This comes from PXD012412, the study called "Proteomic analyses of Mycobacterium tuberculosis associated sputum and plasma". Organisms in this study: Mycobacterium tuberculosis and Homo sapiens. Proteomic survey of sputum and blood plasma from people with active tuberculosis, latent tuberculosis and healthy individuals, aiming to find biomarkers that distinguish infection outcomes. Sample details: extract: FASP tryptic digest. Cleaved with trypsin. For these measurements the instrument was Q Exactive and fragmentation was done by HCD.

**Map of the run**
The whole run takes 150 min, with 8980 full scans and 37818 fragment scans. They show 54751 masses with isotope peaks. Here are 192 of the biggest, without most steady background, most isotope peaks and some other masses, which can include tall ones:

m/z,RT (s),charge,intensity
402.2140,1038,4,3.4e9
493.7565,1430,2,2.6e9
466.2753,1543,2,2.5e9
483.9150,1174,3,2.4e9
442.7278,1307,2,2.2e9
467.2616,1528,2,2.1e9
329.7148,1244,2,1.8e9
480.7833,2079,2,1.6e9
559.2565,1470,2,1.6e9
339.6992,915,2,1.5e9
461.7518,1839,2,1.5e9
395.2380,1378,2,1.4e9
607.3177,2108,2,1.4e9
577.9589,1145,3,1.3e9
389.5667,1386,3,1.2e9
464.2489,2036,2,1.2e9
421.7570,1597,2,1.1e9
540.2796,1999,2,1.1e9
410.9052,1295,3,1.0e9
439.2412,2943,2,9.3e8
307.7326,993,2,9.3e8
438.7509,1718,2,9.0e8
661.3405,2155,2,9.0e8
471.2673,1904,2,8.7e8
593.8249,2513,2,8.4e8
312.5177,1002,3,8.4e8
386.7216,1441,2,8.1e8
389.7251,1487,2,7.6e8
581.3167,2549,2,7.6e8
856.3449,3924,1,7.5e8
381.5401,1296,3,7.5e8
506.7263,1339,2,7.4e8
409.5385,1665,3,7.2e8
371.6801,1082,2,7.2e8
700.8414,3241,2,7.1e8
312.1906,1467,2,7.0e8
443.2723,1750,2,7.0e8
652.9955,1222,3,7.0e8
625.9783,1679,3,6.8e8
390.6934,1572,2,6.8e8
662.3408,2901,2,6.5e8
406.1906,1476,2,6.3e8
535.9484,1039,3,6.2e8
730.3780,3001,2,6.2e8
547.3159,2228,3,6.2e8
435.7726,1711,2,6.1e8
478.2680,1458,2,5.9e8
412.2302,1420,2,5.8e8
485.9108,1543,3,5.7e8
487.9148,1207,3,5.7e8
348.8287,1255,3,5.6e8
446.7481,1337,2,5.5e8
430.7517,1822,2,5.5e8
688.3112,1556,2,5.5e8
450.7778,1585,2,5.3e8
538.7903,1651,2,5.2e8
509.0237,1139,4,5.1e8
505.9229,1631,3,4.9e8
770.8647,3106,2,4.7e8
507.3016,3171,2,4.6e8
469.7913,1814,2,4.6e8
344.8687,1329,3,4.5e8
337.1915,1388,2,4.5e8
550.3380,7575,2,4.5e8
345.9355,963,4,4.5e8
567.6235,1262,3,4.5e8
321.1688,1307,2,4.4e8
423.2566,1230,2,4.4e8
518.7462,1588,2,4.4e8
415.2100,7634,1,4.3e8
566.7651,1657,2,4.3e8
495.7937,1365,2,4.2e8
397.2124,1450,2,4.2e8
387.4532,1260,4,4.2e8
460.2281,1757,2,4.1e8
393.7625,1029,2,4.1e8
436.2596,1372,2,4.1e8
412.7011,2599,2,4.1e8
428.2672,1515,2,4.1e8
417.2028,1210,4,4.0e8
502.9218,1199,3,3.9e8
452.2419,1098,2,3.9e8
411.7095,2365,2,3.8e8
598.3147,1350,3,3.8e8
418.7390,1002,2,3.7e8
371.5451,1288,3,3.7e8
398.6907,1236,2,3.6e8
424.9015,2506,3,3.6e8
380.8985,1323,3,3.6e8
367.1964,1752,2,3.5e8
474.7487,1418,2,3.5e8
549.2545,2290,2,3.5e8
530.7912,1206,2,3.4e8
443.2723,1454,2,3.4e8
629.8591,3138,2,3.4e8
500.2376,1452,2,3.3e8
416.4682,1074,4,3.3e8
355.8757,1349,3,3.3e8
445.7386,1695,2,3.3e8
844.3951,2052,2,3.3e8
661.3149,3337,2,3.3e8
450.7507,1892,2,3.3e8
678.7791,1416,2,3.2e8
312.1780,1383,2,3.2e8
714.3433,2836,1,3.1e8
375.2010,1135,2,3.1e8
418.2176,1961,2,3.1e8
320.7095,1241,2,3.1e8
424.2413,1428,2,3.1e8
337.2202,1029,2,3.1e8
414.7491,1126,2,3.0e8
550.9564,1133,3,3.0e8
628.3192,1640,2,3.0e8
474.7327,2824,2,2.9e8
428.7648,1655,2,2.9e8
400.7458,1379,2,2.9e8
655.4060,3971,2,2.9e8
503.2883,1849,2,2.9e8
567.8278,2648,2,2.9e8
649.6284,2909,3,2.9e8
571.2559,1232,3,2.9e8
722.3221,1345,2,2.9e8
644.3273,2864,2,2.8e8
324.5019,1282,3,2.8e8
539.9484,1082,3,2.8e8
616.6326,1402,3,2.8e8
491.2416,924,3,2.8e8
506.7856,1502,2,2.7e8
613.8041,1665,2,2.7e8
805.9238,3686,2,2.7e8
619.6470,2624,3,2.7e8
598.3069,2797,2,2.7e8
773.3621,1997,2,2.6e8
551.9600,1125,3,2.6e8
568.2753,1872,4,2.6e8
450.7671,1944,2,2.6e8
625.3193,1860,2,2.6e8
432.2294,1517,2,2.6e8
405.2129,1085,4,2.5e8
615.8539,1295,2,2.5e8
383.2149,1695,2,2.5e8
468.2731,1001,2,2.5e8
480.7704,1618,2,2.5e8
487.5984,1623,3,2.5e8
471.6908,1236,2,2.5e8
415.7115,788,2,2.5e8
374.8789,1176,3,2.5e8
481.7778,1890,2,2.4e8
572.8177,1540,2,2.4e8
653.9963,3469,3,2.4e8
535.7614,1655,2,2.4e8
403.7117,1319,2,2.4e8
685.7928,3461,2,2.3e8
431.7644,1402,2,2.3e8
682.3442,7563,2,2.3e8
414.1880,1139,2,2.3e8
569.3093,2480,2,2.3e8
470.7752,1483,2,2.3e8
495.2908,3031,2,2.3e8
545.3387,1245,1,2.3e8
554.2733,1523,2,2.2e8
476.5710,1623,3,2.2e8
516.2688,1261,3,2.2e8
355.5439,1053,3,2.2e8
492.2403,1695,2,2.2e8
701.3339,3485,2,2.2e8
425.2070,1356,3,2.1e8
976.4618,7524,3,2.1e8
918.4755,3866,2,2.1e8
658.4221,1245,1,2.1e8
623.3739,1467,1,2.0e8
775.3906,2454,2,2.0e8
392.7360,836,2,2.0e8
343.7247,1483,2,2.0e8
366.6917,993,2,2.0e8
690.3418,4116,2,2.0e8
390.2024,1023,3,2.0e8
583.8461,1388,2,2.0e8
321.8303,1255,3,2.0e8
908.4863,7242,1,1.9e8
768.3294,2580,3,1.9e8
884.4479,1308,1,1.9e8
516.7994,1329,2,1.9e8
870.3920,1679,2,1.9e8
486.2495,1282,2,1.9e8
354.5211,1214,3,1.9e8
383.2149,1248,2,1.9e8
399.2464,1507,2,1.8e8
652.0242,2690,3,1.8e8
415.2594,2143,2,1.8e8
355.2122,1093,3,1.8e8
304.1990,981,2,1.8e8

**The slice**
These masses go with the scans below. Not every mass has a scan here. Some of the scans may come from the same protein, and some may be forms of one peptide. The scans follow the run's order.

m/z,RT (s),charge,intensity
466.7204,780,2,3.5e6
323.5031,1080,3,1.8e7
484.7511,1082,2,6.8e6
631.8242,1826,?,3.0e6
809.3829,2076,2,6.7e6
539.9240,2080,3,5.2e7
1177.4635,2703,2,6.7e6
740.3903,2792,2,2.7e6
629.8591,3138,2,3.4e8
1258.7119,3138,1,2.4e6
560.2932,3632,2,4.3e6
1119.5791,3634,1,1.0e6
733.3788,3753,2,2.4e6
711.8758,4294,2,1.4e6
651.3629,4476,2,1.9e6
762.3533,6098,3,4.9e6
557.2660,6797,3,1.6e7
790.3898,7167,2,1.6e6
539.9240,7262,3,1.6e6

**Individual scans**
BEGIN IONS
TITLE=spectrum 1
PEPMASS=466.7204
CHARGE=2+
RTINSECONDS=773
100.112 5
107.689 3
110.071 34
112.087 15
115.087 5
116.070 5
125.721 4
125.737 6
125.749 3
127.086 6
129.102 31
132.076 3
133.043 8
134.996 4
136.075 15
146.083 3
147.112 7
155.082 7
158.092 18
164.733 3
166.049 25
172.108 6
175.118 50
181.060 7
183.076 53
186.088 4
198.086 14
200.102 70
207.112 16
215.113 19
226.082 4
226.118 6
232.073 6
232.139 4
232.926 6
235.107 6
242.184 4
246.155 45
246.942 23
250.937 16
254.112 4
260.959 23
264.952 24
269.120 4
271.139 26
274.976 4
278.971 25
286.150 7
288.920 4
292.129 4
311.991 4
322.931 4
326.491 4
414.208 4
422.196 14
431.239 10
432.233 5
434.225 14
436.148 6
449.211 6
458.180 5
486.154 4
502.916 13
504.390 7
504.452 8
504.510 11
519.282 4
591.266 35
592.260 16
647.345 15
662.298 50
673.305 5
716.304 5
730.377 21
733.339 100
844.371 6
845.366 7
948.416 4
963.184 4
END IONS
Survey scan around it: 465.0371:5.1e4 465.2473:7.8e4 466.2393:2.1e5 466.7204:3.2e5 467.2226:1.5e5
Proposed peptides:
1. AQAAC(cam)ANAR (prob. 99%)
Source protein: Mucin-5B (MUC5B, Q9HC84)
Annotation: y1 (175.118), y2 (246.155), y4 (431.239), y5 (591.266), y6 (662.298), y7 (733.339), b2 (200.102), b3 (271.139), y1-NH3 (158.092), y4-NH3 (414.208), y8-NH3 (844.371), b2-NH3 (183.076), b3-NH3 (254.112), a2 (172.108), internal AN (186.088), internal AC(cam) (232.073), Imm-R-NH3 (112.087), Imm-C(cam) (133.043)

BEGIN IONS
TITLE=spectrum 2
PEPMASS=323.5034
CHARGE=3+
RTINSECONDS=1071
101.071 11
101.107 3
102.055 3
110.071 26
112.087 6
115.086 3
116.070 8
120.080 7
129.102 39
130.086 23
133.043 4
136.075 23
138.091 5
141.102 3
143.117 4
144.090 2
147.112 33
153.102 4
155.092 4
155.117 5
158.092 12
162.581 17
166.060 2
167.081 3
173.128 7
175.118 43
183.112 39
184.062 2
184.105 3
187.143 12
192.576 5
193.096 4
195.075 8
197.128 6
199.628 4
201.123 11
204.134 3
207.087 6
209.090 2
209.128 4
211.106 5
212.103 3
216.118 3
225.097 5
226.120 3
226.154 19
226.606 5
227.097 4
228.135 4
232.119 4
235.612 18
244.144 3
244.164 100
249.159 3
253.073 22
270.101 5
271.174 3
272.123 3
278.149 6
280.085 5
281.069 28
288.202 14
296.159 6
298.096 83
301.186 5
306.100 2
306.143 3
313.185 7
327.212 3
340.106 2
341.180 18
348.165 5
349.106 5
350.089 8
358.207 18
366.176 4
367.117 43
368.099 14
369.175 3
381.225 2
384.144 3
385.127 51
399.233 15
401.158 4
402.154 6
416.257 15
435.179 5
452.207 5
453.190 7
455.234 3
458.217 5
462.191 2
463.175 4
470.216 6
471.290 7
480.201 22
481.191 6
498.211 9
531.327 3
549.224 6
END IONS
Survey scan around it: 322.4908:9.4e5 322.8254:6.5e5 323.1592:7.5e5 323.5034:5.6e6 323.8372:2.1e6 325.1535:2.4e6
Proposed peptides:
1. C(cam)HSIINPK (prob. 99%)
Source protein: Mucin-5B (MUC5B, Q9HC84)
Annotation: y1 (147.112), y2 (244.164), y3 (358.207), y4 (471.290), b2 (298.096), b3 (385.127), b4 (498.211), y1-H2O (129.102), y1-NH3 (130.086), y2-H2O (226.154), y3-NH3 (341.180), b2-H2O (280.085), b3-H2O (367.117), b3-H2O 2+ (184.062), b4-H2O (480.201), a1 (133.043), a2 (270.101), a4 (470.216), internal SI-CO (173.128), internal SI-H2O (183.112), internal NP-CO (184.105), internal SI (201.123), internal HS-H2O (207.087), internal NP (212.103), internal HS (225.097), internal IN (228.135), Imm-K (101.107), Imm-H (110.071)

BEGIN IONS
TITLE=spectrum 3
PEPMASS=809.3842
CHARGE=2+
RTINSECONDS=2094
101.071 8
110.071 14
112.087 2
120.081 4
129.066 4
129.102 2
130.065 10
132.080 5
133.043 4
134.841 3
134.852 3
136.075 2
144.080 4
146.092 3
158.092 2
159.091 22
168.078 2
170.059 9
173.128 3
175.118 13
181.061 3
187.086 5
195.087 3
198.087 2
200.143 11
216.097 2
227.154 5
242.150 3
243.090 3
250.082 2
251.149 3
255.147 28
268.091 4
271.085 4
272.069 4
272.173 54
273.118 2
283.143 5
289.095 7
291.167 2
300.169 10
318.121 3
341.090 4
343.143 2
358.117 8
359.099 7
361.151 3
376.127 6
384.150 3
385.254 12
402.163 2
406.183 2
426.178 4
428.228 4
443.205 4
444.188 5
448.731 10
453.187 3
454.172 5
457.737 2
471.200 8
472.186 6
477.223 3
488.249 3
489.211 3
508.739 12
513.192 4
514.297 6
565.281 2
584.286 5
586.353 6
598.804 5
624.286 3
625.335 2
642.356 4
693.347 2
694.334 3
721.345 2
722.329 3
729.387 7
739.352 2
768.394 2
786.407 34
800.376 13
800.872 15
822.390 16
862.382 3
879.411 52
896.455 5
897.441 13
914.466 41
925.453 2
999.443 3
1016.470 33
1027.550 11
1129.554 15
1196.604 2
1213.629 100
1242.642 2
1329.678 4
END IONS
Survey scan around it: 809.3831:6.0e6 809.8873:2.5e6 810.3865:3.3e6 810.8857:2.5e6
Proposed peptides:
1. QC(cam)SILHGPTFAAC(cam)R (prob. 99%)
Source protein: Mucin-5B (MUC5B, Q9HC84)
Annotation: y1 (175.118), y3 (406.183), y4 (477.223), y5 (624.286), y7 (822.390), y8 (879.411), y9 (1016.470), y9 2+ (508.739), y10 (1129.554), y10 2+ (565.281), y11 (1242.642), y12 (1329.678), b2 (289.095), b3 (376.127), b4 (489.211), b6 (739.352), b13 2+ (722.329), y1-NH3 (158.092), y2-NH3 (318.121), y8-NH3 (862.382), y9-NH3 (999.443), b2-H2O (271.085), b2-NH3 (272.069), b3-H2O (358.117), b3-NH3 (359.099), b4-H2O (471.200), b4-NH3 (472.186), b5-H2O (584.286), b6-H2O (721.345), a1 (101.071), precursor-H2O 2+ (800.376), precursor-NH3 2+ (800.872), internal C(cam)SI-H2O (343.143), internal C(cam)SI (361.151), internal PTFAA (488.249), Imm-H (110.071), Imm-R-NH3 (112.087), Imm-F (120.081), Imm-C(cam) (133.043)

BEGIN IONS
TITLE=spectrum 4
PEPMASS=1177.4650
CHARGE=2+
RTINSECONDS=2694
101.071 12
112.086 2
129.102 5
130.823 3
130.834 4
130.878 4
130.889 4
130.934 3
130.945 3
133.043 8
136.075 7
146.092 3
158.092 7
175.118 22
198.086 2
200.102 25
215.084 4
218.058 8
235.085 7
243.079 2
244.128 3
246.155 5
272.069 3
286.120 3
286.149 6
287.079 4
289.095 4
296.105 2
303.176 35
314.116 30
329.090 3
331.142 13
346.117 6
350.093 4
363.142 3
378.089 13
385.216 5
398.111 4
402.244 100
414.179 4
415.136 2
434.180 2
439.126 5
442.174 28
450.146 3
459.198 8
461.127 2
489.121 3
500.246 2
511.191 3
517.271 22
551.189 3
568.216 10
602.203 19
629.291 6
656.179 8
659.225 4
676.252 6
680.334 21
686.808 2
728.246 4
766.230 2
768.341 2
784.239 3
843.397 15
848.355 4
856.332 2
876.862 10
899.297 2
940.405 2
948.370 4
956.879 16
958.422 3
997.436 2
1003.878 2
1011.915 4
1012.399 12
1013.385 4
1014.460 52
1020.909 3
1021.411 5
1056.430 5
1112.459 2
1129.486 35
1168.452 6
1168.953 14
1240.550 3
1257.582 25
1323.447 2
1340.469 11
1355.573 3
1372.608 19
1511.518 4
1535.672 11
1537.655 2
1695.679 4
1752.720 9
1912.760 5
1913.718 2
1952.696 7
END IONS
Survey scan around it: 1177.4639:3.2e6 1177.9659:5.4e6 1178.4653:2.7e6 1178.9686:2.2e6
Proposed peptides:
1. C(pyrocam)VAQC(cam)GC(cam)YDKDGNYYDVGAR (prob. 75%)
2. something unlisted (prob. 25%)
Source protein: Mucin-5B (MUC5B, Q9HC84), if the peptide is right
Annotation: y1 (175.118), y2 (246.155), y3 (303.176), y4 (402.244), y5 (517.271), y6 (680.334), y7 (843.397), y9 (1014.460), y10 (1129.486), y11 (1257.582), y11 2+ (629.291), y12 (1372.608), y12 2+ (686.808), y13 (1535.672), y13 2+ (768.341), y14 2+ (848.355), y15 (1752.720), y15 2+ (876.862), y16 (1912.760), y16 2+ (956.879), y17 2+ (1020.909), y18 2+ (1056.430), b2 (243.079), b3 (314.116), b4 (442.174), b5 (602.203), b6 (659.225), b11 (1340.469), b13 (1511.518), b16 (1952.696), y1-NH3 (158.092), y3-NH3 (286.149), y4-NH3 (385.216), y5-NH3 (500.246), y8-NH3 (940.405), y9-NH3 (997.436), y10-NH3 (1112.459), y11-NH3 (1240.550), y12-NH3 (1355.573), y16-NH3 2+ (948.370), y17-NH3 2+ (1012.399), b3-H2O (296.105), b11-NH3 (1323.447), a2 (215.084), a3 (286.120), a4 (414.179), precursor-H2O 2+ (1168.452), precursor-NH3 2+ (1168.953), internal AQ (200.102), internal C(cam)G (218.058), internal DK (244.128), internal QC(cam) (289.095), internal QC(cam)G (346.117), internal C(cam)GC(cam) (378.089), internal C(cam)YD (439.126), internal VAQC(cam) (459.198), Imm-Q (101.071), Imm-R-NH3 (112.086), Imm-C(cam) (133.043), Imm-Y (136.075), y17 2+ 13C (1021.411)

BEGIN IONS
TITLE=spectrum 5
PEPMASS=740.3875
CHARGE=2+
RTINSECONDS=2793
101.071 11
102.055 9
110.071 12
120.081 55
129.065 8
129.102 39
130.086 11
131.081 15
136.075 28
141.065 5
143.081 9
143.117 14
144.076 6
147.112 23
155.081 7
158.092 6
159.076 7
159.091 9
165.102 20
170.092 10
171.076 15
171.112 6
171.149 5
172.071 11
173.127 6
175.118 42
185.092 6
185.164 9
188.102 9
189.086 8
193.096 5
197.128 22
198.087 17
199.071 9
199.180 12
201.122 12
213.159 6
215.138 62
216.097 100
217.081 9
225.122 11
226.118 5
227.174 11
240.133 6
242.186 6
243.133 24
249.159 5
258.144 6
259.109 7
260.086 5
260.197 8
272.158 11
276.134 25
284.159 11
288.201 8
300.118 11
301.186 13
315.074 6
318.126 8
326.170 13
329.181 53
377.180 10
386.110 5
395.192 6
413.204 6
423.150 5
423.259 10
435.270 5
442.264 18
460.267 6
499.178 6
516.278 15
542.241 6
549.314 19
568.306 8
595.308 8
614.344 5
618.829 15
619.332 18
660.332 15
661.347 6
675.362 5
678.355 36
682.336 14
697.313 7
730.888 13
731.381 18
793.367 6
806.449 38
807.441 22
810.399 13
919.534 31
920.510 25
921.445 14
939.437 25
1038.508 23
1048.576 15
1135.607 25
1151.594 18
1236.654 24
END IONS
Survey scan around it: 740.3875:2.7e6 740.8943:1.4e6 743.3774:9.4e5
Proposed peptides:
1. (cam)-TGLLVEQSGDYIK (prob. 90%)
Source protein: Mucin-5B (MUC5B, Q9HC84)
Annotation: y1 (147.112), y2 (260.197), y3 (423.259), y5 (595.308), y6 (682.336), y7 (810.399), y8 (939.437), y9 (1038.508), y10 (1151.594), y12 2+ (661.347), b1 (159.076), b2 (216.097), b3 (329.181), b4 (442.264), y1-H2O (129.102), y1-NH3 (130.086), y2-H2O (242.186), y7-NH3 (793.367), b2-H2O (198.087), a1 (131.081), a2 (188.102), a3 (301.186), precursor-H2O 2+ (731.381), internal SGD (260.086), internal SGDY (423.150), Imm-Q (101.071), Imm-E (102.055), Imm-Y (136.075)

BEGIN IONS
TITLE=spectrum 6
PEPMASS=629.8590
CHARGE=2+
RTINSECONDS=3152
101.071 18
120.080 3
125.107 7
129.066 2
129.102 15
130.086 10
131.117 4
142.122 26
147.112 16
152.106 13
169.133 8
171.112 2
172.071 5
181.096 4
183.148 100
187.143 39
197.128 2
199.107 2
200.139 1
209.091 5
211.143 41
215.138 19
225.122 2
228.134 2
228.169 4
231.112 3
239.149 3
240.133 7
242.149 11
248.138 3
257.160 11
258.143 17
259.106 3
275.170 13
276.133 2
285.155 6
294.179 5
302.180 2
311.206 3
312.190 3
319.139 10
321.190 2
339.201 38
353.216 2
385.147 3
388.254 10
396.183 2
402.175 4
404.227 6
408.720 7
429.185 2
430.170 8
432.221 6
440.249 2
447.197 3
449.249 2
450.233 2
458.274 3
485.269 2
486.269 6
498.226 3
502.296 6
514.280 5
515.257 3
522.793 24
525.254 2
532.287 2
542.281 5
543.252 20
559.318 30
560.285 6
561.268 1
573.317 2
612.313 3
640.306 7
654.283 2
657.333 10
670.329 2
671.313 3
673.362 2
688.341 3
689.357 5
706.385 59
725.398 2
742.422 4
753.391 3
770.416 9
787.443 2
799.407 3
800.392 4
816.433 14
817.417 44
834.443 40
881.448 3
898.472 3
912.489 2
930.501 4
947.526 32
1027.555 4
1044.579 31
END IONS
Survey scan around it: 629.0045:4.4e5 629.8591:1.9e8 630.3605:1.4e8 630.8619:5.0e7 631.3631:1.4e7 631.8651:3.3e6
Proposed peptides:
1. LTPLQFGNLQK (prob. 99%)
Source protein: Mucin-5B (MUC5B, Q9HC84)
Annotation: y1 (147.112), y2 (275.170), y3 (388.254), y4 (502.296), y5 (559.318), y6 (706.385), y7 (834.443), y8 (947.526), y9 (1044.579), y9 2+ (522.793), y10 2+ (573.317), b2 (215.138), b3 (312.190), y1-H2O (129.102), y1-NH3 (130.086), y2-H2O (257.160), y2-NH3 (258.143), y4-NH3 (485.269), y6-NH3 (689.357), y7-NH3 (817.417), y8-NH3 (930.501), y9-NH3 (1027.555), y9-NH3 2+ (514.280), b2-H2O (197.128), b3-H2O (294.179), a2 (187.143), internal TP-CO (171.112), internal GN (172.071), internal TP-H2O (181.096), internal PL-CO (183.148), internal TP (199.107), internal NL-CO (200.139), internal PL (211.143), internal NL (228.134), internal LQ (242.149), internal QF-CO (248.138), internal QF (276.133), internal GNL (285.155), internal FGN (319.139), internal PLQ (339.201), internal FGNL (432.221), internal TPLQ (440.249), internal QFGN (447.197), internal PLQF (486.269), internal PLQFGN (657.333), Imm-Q (101.071), Imm-F (120.080)

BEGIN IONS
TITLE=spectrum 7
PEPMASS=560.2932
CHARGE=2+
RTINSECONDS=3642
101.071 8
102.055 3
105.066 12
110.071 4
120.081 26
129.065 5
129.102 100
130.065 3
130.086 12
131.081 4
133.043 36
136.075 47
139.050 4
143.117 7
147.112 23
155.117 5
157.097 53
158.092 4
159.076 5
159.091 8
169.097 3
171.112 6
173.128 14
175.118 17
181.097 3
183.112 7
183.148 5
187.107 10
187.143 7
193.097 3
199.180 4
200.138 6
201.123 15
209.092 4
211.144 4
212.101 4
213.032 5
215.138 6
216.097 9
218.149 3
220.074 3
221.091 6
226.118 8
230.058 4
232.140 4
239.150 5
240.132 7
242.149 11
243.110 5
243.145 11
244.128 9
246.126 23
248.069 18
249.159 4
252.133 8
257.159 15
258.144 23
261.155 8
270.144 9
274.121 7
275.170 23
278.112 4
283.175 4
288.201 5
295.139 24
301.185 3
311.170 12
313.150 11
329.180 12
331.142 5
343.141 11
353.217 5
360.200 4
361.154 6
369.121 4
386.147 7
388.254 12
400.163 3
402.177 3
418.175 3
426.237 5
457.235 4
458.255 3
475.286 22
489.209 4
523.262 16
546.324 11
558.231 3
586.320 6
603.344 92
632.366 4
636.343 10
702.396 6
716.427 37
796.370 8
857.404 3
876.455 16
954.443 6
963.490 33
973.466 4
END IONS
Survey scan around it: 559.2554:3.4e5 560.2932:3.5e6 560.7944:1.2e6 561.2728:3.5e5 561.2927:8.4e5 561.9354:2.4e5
Proposed peptides:
1. (carb)-LSC(cam)LGASLQK (prob. 90%)
Source protein: Mucin-5B (MUC5B, Q9HC84)
Annotation: y1 (147.112), y2 (275.170), y3 (388.254), y4 (475.286), y5 (546.324), y6 (603.344), y7 (716.427), y8 (876.455), y9 (963.490), b1 (157.097), b2 (244.128), b9 (973.466), y1-NH3 (130.086), y2-H2O (257.159), y2-NH3 (258.144), y4-NH3 (458.255), y6-NH3 (586.320), b2-H2O (226.118), b3-H2O (386.147), a1 (129.102), internal GA (129.065), internal AS-CO (131.081), internal LG-CO (143.117), internal AS (159.076), internal LG (171.112), internal SL-CO (173.128), internal SL-H2O (183.112), internal SL (201.123), internal GAS (216.097), internal SC(cam)-CO (220.074), internal SC(cam)-H2O (230.058), internal LQ (242.149), internal C(cam)L-CO (246.126), internal SC(cam) (248.069), internal C(cam)L (274.121), internal SLQ-H2O (311.170), internal SLQ (329.180), internal C(cam)LG (331.142), internal SC(cam)L-H2O (343.141), internal SC(cam)L (361.154), internal C(cam)LGA (402.177), internal SC(cam)LG (418.175), Imm-Q (101.071), Imm-C(cam) (133.043)

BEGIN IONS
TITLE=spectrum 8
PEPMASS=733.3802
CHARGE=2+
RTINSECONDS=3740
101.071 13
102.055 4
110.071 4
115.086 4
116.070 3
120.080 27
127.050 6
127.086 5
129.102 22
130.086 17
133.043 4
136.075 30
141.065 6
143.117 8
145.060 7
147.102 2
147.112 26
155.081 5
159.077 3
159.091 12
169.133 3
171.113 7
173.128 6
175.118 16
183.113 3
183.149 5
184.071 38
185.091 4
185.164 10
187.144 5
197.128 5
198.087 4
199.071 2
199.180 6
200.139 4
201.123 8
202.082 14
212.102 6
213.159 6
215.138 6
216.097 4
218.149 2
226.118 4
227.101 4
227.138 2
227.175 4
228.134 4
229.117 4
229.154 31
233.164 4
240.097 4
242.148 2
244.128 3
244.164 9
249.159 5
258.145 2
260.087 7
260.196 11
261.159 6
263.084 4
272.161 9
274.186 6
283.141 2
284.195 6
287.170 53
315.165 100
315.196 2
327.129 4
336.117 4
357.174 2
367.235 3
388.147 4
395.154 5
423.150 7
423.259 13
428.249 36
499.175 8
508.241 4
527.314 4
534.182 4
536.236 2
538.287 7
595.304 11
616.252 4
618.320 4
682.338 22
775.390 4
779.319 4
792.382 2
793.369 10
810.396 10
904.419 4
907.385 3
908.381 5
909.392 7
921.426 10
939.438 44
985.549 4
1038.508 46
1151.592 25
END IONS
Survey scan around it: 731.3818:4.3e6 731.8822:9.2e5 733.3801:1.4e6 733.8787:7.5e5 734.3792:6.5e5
Compared with scan 5, this peptide measures about 14.01 Da lighter. Recurring here: scan 5's y2, y3, y5, y6, y7, y8, y9 and y10. Shifted by that mass: scan 5's b1 to 145.060, b2 to 202.082, b3 to 315.165, b4 to 428.249.
Proposed peptides:
1. (carb)-TGLLVEQSGDYIK (prob. 90%)
Source protein: Mucin-5B (MUC5B, Q9HC84)
Annotation: y1 (147.112), y2 (260.196), y3 (423.259), y4 (538.287), y5 (595.304), y6 (682.338), y7 (810.396), y8 (939.438), y9 (1038.508), y10 (1151.592), b1 (145.060), b2 (202.082), b3 (315.165), b4 (428.249), b5 (527.314), y1-H2O (129.102), y1-NH3 (130.086), y7-H2O (792.382), y7-NH3 (793.369), y8-H2O (921.426), b2-H2O (184.071), a3 (287.170), internal GL-CO (143.117), internal GL (171.113), internal LV-CO (185.164), internal QS-H2O (198.087), internal LL-CO (199.180), internal VE-CO (201.123), internal LV (213.159), internal QS (216.097), internal LL (227.175), internal VE (229.117), internal SGD (260.087), internal GLL (284.195), internal GDY (336.117), internal VEQ (357.174), internal QSGD (388.147), internal SGDY (423.150), Imm-Q (101.071), Imm-E (102.055), Imm-Y (136.075)

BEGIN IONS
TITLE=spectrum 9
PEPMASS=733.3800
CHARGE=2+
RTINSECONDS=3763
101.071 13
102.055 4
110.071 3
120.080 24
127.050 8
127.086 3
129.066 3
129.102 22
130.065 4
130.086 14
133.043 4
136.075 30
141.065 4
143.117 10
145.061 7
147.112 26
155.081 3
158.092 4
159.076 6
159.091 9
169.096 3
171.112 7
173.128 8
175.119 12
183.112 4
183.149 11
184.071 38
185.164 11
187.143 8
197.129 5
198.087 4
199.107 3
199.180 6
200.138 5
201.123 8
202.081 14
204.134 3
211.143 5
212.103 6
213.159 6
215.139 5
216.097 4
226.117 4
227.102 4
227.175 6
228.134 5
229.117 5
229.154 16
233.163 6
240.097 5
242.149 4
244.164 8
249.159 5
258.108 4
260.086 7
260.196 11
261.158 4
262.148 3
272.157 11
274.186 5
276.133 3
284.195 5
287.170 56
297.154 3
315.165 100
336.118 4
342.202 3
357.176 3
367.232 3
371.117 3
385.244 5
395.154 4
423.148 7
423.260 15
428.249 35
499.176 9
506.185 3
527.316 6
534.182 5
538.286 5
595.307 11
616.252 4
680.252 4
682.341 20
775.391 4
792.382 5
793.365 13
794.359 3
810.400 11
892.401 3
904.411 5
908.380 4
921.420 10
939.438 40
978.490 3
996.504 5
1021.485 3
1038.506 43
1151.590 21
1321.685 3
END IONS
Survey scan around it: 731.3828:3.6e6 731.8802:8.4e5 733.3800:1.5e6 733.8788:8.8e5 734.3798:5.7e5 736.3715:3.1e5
Same precursor as scan 8 and at about the same time. The peaks in common include that scan's y3, y4, y5, y6, y7, y8, y9 and y10.
Proposed peptides:
1. (carb)-TGLLVEQSGDYIK (prob. 90%)
Source protein: Mucin-5B (MUC5B, Q9HC84)
Annotation: y1 (147.112), y2 (260.196), y3 (423.260), y4 (538.286), y5 (595.307), y6 (682.341), y7 (810.400), y8 (939.438), y9 (1038.506), y10 (1151.590), y12 (1321.685), b1 (145.061), b2 (202.081), b3 (315.165), b4 (428.249), b5 (527.316), y1-H2O (129.102), y1-NH3 (130.086), y7-H2O (792.382), y7-NH3 (793.365), y8-H2O (921.420), y9-NH3 (1021.485), b2-H2O (184.071), b3-H2O (297.154), a3 (287.170), internal GL-CO (143.117), internal GL (171.112), internal LV-CO (185.164), internal QS-H2O (198.087), internal LL-CO (199.180), internal VE-CO (201.123), internal LV (213.159), internal QS (216.097), internal LL (227.175), internal VE (229.117), internal EQ-H2O (240.097), internal EQ (258.108), internal SGD (260.086), internal GLL (284.195), internal GDY (336.118), internal LVE (342.202), internal VEQ (357.176), internal SGDY (423.148), Imm-Q (101.071), Imm-E (102.055), Imm-Y (136.075)

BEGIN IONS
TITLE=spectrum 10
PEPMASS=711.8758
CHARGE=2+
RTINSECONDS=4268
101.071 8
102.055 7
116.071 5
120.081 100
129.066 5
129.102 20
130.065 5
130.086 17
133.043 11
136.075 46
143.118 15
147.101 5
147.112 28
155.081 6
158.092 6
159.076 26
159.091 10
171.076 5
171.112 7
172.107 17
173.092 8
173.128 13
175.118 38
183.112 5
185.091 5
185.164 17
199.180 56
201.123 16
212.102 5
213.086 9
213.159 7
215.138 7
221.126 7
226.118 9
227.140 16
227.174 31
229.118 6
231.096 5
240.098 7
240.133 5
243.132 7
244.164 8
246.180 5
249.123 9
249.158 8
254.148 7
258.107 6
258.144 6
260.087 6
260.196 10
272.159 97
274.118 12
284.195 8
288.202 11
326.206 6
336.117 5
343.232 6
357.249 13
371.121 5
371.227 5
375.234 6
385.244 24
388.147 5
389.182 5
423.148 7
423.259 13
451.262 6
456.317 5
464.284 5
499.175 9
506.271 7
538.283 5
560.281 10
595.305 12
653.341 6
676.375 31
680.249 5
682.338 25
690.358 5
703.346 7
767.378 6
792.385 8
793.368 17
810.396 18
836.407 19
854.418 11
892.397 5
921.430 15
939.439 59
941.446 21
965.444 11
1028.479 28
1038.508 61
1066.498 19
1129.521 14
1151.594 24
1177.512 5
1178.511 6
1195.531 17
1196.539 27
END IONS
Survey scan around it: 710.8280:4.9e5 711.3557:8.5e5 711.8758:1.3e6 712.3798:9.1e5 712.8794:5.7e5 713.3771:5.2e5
Compared with scan 5, the neutral mass is about 57.02 Da lighter. The peaks in common include scan 5's y2, y3, y5, y6, y7, y8, y9 and y10. Moved by the same mass: that scan's b2 to 159.076, b3 to 272.159, b4 to 385.244.
Proposed peptides:
1. TGLLVEQSGDYIK (prob. 99%)
Source protein: Mucin-5B (MUC5B, Q9HC84)
Annotation: y1 (147.112), y2 (260.196), y3 (423.259), y4 (538.283), y5 (595.305), y6 (682.338), y7 (810.396), y8 (939.439), y9 (1038.508), y10 (1151.594), b2 (159.076), b3 (272.159), b4 (385.244), y1-H2O (129.102), y1-NH3 (130.086), y7-H2O (792.385), y7-NH3 (793.368), y8-H2O (921.430), b3-H2O (254.148), a3 (244.164), a4 (357.249), internal SGD (260.087), internal GLL (284.195), internal GDY (336.117), internal QSGD (388.147), internal SGDY (423.148), Imm-Q (101.071), Imm-E (102.055), Imm-Y (136.075)

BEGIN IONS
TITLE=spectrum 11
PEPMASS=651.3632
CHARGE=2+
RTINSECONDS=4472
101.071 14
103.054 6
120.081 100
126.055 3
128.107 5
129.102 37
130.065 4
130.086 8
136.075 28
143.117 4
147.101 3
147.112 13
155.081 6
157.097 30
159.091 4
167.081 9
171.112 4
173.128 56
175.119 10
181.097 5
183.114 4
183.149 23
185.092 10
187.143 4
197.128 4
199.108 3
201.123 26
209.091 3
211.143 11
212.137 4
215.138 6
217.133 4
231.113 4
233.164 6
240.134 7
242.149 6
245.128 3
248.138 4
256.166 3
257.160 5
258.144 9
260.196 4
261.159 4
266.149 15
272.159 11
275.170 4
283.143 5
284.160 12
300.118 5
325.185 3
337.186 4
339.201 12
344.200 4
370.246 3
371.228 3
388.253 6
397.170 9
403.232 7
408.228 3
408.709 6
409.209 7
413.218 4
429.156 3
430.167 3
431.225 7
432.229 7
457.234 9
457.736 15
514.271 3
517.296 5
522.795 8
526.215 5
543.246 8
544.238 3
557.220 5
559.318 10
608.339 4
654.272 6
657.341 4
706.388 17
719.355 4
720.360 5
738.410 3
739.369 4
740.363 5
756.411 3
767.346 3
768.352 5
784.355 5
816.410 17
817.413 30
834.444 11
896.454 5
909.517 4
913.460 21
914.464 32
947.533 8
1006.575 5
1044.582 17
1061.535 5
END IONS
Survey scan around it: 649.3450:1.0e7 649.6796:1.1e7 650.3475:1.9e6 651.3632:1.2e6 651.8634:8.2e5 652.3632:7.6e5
Relative to scan 6, the neutral mass is about 43.01 Da heavier. Recurring here: that scan's y2, y3, y5, y6, y7, y8, y9 and y9 2+. Moved by the same mass: scan 6's b2 to 258.144.
Proposed peptides:
1. (carb)-LTPLQFGNLQK (prob. 90%)
Source protein: Mucin-5B (MUC5B, Q9HC84)
Annotation: y1 (147.112), y2 (275.170), y3 (388.253), y5 (559.318), y6 (706.388), y7 (834.444), y8 (947.533), y9 (1044.582), y9 2+ (522.795), b1 (157.097), b2 (258.144), b8 (914.464), y1-NH3 (130.086), y2-H2O (257.160), y3-H2O (370.246), y3-NH3 (371.228), y7-NH3 (817.413), y7-NH3 2+ (409.209), b2-H2O (240.134), b3-H2O (337.186), b8-H2O (896.454), a1 (129.102), internal PLQ (339.201), Imm-Q (101.071), Imm-F (120.081)

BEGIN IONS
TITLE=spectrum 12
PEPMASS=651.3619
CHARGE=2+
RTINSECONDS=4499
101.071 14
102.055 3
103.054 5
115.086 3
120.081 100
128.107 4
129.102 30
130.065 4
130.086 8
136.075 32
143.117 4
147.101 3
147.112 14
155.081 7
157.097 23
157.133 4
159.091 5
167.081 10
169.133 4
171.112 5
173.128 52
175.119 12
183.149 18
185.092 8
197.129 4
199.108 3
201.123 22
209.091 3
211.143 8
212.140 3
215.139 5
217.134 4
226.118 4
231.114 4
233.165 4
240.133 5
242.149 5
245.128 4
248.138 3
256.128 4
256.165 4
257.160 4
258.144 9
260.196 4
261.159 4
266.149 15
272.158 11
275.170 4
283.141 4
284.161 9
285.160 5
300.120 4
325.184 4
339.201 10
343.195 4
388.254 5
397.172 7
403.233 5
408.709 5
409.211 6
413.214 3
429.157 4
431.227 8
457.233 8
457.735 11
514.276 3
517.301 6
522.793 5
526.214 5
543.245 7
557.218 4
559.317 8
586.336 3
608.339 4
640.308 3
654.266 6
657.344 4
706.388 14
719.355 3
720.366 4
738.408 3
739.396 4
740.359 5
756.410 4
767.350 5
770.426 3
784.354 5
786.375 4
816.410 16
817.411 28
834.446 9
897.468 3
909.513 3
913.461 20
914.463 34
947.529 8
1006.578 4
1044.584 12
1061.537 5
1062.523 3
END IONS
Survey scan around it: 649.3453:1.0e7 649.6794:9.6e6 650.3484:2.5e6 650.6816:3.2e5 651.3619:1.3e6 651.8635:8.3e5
The same precursor as scan 11 and at about the same time. Shared peaks include that scan's y2, y3, y5, y6, y7, y8, y9 and y9 2+.
Proposed peptides:
1. (carb)-LTPLQFGNLQK (prob. 85%)
2. something unlisted (prob. 15%)
Source protein: Mucin-5B (MUC5B, Q9HC84)
Annotation: y1 (147.112), y2 (275.170), y3 (388.254), y5 (559.317), y6 (706.388), y7 (834.446), y8 (947.529), y9 (1044.584), y9 2+ (522.793), b1 (157.097), b2 (258.144), b8 (914.463), y1-NH3 (130.086), y2-H2O (257.160), y7-NH3 (817.411), y7-NH3 2+ (409.211), y9-NH3 2+ (514.276), b2-H2O (240.133), a1 (129.102), internal PLQ (339.201), internal GNLQ (413.214), Imm-Q (101.071), Imm-F (120.081)

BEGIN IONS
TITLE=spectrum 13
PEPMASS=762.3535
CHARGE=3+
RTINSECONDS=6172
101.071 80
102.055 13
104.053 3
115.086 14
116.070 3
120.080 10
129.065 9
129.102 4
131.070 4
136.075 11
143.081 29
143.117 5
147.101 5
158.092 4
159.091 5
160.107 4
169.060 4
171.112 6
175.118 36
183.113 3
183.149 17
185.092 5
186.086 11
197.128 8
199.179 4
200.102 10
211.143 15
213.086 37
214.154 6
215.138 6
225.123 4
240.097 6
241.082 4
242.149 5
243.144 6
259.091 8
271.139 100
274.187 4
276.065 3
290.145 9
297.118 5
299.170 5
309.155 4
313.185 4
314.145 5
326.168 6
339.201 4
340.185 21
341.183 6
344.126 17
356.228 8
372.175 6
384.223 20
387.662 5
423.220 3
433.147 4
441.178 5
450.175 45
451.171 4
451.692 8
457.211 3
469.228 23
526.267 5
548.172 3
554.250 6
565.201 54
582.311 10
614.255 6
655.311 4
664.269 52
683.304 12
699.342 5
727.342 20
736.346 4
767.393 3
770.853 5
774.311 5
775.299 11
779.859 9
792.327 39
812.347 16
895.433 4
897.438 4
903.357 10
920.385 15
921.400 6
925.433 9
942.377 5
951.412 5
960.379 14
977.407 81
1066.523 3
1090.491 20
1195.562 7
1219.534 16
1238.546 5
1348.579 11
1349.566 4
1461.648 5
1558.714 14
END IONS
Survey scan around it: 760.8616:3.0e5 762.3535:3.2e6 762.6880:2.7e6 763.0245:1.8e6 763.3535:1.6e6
Proposed peptides:
1. AAQLPDMPLEELGQQVDC(cam)DR (prob. 99%)
Source protein: Mucin-5B (MUC5B, Q9HC84)
Annotation: y1 (175.118), y2 (290.145), y3 (450.175), y4 (565.201), y5 (664.269), y6 (792.327), y7 (920.385), y8 (977.407), y9 (1090.491), y10 (1219.534), y11 (1348.579), y12 (1461.648), y13 (1558.714), y13 2+ (779.859), y16 2+ (951.412), b2 (143.081), b3 (271.139), b4 (384.223), b7 (727.342), b10 (1066.523), b11 (1195.562), y1-NH3 (158.092), y3-NH3 (433.147), y4-NH3 (548.172), y6-H2O (774.311), y6-NH3 (775.299), y6-H2O 2+ (387.662), y7-NH3 (903.357), y7-H2O 2+ (451.692), y8-NH3 (960.379), y13-H2O 2+ (770.853), a2 (115.086), a3 (243.144), a4 (356.228), a7 (699.342), internal LG-CO (143.117), internal LG (171.112), internal LP-CO (183.149), internal PD-CO (185.092), internal GQ (186.086), internal AQ (200.102), internal LP (211.143), internal PD (213.086), internal QL-CO (214.154), internal EE-H2O (241.082), internal QL (242.149), internal EE (259.091), internal DC(cam) (276.065), internal LGQ (299.170), internal AQL (313.185), internal GQQ (314.145), internal LPD (326.168), internal QLP (339.201), internal PLE (340.185), internal PDM (344.126), internal LEE (372.175), internal PDMP (441.178), internal LPDM (457.211), internal PLEE (469.228), internal PLEEL (582.311), internal PDMPLE (683.304), Imm-Q (101.071), Imm-E (102.055), Imm-M (104.053)

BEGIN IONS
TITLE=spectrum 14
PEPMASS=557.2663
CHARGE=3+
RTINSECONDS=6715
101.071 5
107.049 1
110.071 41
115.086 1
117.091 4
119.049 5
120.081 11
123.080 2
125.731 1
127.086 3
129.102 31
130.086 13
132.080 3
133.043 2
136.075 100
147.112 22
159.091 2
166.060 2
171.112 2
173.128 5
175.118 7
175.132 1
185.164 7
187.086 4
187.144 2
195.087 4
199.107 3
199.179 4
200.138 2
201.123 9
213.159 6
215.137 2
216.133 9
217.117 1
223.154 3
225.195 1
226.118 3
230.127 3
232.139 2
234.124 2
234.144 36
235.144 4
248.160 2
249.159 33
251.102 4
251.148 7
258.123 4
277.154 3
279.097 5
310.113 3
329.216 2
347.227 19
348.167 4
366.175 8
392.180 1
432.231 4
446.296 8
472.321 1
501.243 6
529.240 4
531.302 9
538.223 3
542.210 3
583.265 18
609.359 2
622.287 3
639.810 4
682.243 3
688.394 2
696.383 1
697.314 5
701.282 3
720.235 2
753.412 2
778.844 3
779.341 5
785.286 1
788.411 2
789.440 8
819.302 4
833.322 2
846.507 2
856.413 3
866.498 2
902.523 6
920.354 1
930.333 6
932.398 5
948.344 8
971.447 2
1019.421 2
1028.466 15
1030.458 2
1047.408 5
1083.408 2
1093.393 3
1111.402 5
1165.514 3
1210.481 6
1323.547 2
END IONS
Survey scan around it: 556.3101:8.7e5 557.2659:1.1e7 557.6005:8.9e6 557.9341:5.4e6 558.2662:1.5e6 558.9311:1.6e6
Proposed peptides:
1. LYDLHGDC(cam)SYVLSK (prob. 99%)
Source protein: Mucin-5B (MUC5B, Q9HC84)
Annotation: y1 (147.112), y2 (234.144), y3 (347.227), y4 (446.296), y5 (609.359), y6 (696.383), y7 (856.413), y8 (971.447), y9 (1028.466), y10 (1165.514), y10 2+ (583.265), y11 2+ (639.810), y12 2+ (697.314), y13 2+ (778.844), b2 (277.154), b3 (392.180), b11 (1323.547), y1-H2O (129.102), y1-NH3 (130.086), y2-H2O (216.133), y2-NH3 (217.117), y3-H2O (329.216), y4-NH3 2+ (215.137), a2 (249.159), internal LS-CO (173.128), internal VL-CO (185.164), internal HG (195.087), internal LS (201.123), internal VL (213.159), internal LH-CO (223.154), internal SY (251.102), internal LH (251.148), internal YD (279.097), internal HGD (310.113), internal DLH (366.175), internal YDLH (529.240), Imm-H (110.071), Imm-C(cam) (133.043), Imm-Y (136.075), y13 2+ 13C (779.341)

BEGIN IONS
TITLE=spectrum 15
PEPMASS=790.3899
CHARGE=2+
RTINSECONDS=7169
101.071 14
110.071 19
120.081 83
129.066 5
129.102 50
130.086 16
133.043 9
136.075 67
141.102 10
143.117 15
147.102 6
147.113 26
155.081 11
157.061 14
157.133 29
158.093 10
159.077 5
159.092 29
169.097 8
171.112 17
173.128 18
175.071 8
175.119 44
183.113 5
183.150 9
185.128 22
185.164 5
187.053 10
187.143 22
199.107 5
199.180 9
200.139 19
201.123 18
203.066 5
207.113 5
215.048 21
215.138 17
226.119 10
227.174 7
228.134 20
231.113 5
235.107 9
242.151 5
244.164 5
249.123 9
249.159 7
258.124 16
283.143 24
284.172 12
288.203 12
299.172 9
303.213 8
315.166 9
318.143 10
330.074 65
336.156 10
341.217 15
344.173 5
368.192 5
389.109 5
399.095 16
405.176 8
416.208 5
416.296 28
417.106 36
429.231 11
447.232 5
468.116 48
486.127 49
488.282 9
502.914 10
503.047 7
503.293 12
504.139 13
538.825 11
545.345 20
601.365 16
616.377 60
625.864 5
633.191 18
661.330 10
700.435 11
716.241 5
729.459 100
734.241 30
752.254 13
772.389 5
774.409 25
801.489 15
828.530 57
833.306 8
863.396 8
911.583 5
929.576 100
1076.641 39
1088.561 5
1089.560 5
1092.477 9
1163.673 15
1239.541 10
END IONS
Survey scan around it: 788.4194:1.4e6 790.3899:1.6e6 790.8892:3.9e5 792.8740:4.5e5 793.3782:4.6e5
Proposed peptides:
1. C(pyrocam)ADSSFTVLAELRK (prob. 75%)
2. something unlisted (prob. 25%)
Source protein: Mucin-5B (MUC5B, Q9HC84), if the peptide is right
Annotation: y1 (147.113), y2 (303.213), y3 (416.296), y4 (545.345), y5 (616.377), y6 (729.459), y7 (828.530), y8 (929.576), y9 (1076.641), y9 2+ (538.825), y10 (1163.673), y11 2+ (625.864), b2 (215.048), b3 (330.074), b4 (417.106), b5 (504.139), b7 (752.254), y1-H2O (129.102), y1-NH3 (130.086), b4-H2O (399.095), b5-H2O (486.127), b6-H2O (633.191), b7-H2O (734.241), b8-H2O (833.306), a2 (187.053), a4 (389.109), internal SS-H2O (157.061), internal LA-CO (157.133), internal TV-CO (173.128), internal SS (175.071), internal TV-H2O (183.113), internal LA (185.128), internal TV (201.123), internal DS (203.066), internal SF-CO (207.113), internal FT-H2O (231.113), internal SF (235.107), internal FT (249.123), internal SFT-H2O (318.143), internal SFT (336.156), Imm-F (120.081)

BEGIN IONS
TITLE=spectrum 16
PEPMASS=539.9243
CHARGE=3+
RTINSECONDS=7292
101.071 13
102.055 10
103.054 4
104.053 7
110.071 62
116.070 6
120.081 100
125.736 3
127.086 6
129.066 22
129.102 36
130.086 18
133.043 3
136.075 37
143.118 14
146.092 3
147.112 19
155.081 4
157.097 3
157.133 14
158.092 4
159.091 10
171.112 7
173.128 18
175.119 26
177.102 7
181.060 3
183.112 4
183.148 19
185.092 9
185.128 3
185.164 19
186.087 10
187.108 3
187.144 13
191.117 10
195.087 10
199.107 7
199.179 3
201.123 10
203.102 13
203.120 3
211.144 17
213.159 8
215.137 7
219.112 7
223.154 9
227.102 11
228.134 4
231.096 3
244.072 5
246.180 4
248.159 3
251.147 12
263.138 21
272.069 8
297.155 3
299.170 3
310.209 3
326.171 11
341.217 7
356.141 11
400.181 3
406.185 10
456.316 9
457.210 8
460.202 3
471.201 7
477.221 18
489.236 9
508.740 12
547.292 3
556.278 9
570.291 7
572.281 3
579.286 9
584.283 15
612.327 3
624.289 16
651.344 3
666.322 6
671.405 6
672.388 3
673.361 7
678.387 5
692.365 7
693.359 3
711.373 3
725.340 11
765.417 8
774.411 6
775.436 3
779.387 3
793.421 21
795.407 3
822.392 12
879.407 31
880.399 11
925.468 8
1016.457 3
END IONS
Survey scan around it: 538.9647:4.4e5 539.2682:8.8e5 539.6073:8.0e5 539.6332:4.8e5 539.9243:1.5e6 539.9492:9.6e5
Same neutral mass as scan 3, at another charge, but 87 min later. Shared peaks include that scan's y1, y3, y4, y5, y7, y8, y9 and y9 2+.
Proposed peptides:
1. QC(cam)SILHGPTFAAC(cam)R (prob. 99%)
Source protein: Mucin-5B (MUC5B, Q9HC84)
Annotation: y1 (175.119), y3 (406.185), y4 (477.221), y5 (624.289), y6 (725.340), y7 (822.392), y8 (879.407), y9 (1016.457), y9 2+ (508.740), y1-NH3 (158.092), y3-NH3 2+ (195.087), y4-NH3 (460.202), y10-H2O 2+ (556.278), b2-NH3 (272.069), b4-H2O (471.201), b5-H2O (584.283), b9-NH3 2+ (489.236), a1 (101.071), Imm-H (110.071), Imm-F (120.081), Imm-C(cam) (133.043)

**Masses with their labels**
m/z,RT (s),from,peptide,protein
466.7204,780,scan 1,AQAAC(cam)ANAR,MUC5B
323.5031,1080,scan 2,C(cam)HSIINPK,MUC5B
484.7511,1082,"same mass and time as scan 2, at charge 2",C(cam)HSIINPK,MUC5B
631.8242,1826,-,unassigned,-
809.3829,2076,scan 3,QC(cam)SILHGPTFAAC(cam)R,MUC5B
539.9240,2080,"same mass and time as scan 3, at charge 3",QC(cam)SILHGPTFAAC(cam)R,MUC5B
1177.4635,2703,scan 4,C(pyrocam)VAQC(cam)GC(cam)YDKDGNYYDVGAR (uncertain),"MUC5B, if the peptide is right"
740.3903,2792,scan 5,(cam)-TGLLVEQSGDYIK,MUC5B
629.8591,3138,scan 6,LTPLQFGNLQK,MUC5B
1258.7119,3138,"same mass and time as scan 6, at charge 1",LTPLQFGNLQK,MUC5B
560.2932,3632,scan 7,(carb)-LSC(cam)LGASLQK,MUC5B
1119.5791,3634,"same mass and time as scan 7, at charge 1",(carb)-LSC(cam)LGASLQK,MUC5B
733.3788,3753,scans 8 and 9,(carb)-TGLLVEQSGDYIK,MUC5B
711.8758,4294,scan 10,TGLLVEQSGDYIK,MUC5B
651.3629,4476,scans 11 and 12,(carb)-LTPLQFGNLQK,MUC5B
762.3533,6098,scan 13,AAQLPDMPLEELGQQVDC(cam)DR,MUC5B
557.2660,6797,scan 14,LYDLHGDC(cam)SYVLSK,MUC5B
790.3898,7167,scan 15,C(pyrocam)ADSSFTVLAELRK (uncertain),"MUC5B, if the peptide is right"
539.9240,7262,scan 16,QC(cam)SILHGPTFAAC(cam)R,MUC5B

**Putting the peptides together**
- Scans 1, 2, 3, 5, 6, 7, 8, 9, 10, 11, 12, 13, 14 and 16: 8 peptides of Mucin-5B (MUC5B, Q9HC84). These scans cover residues 162-174, 226-236, 440-453, 593-601, 635-642, 781-790, 1084-1097 and 1382-1401 of its 5762 residues. Scans 4 and 15 may belong here too.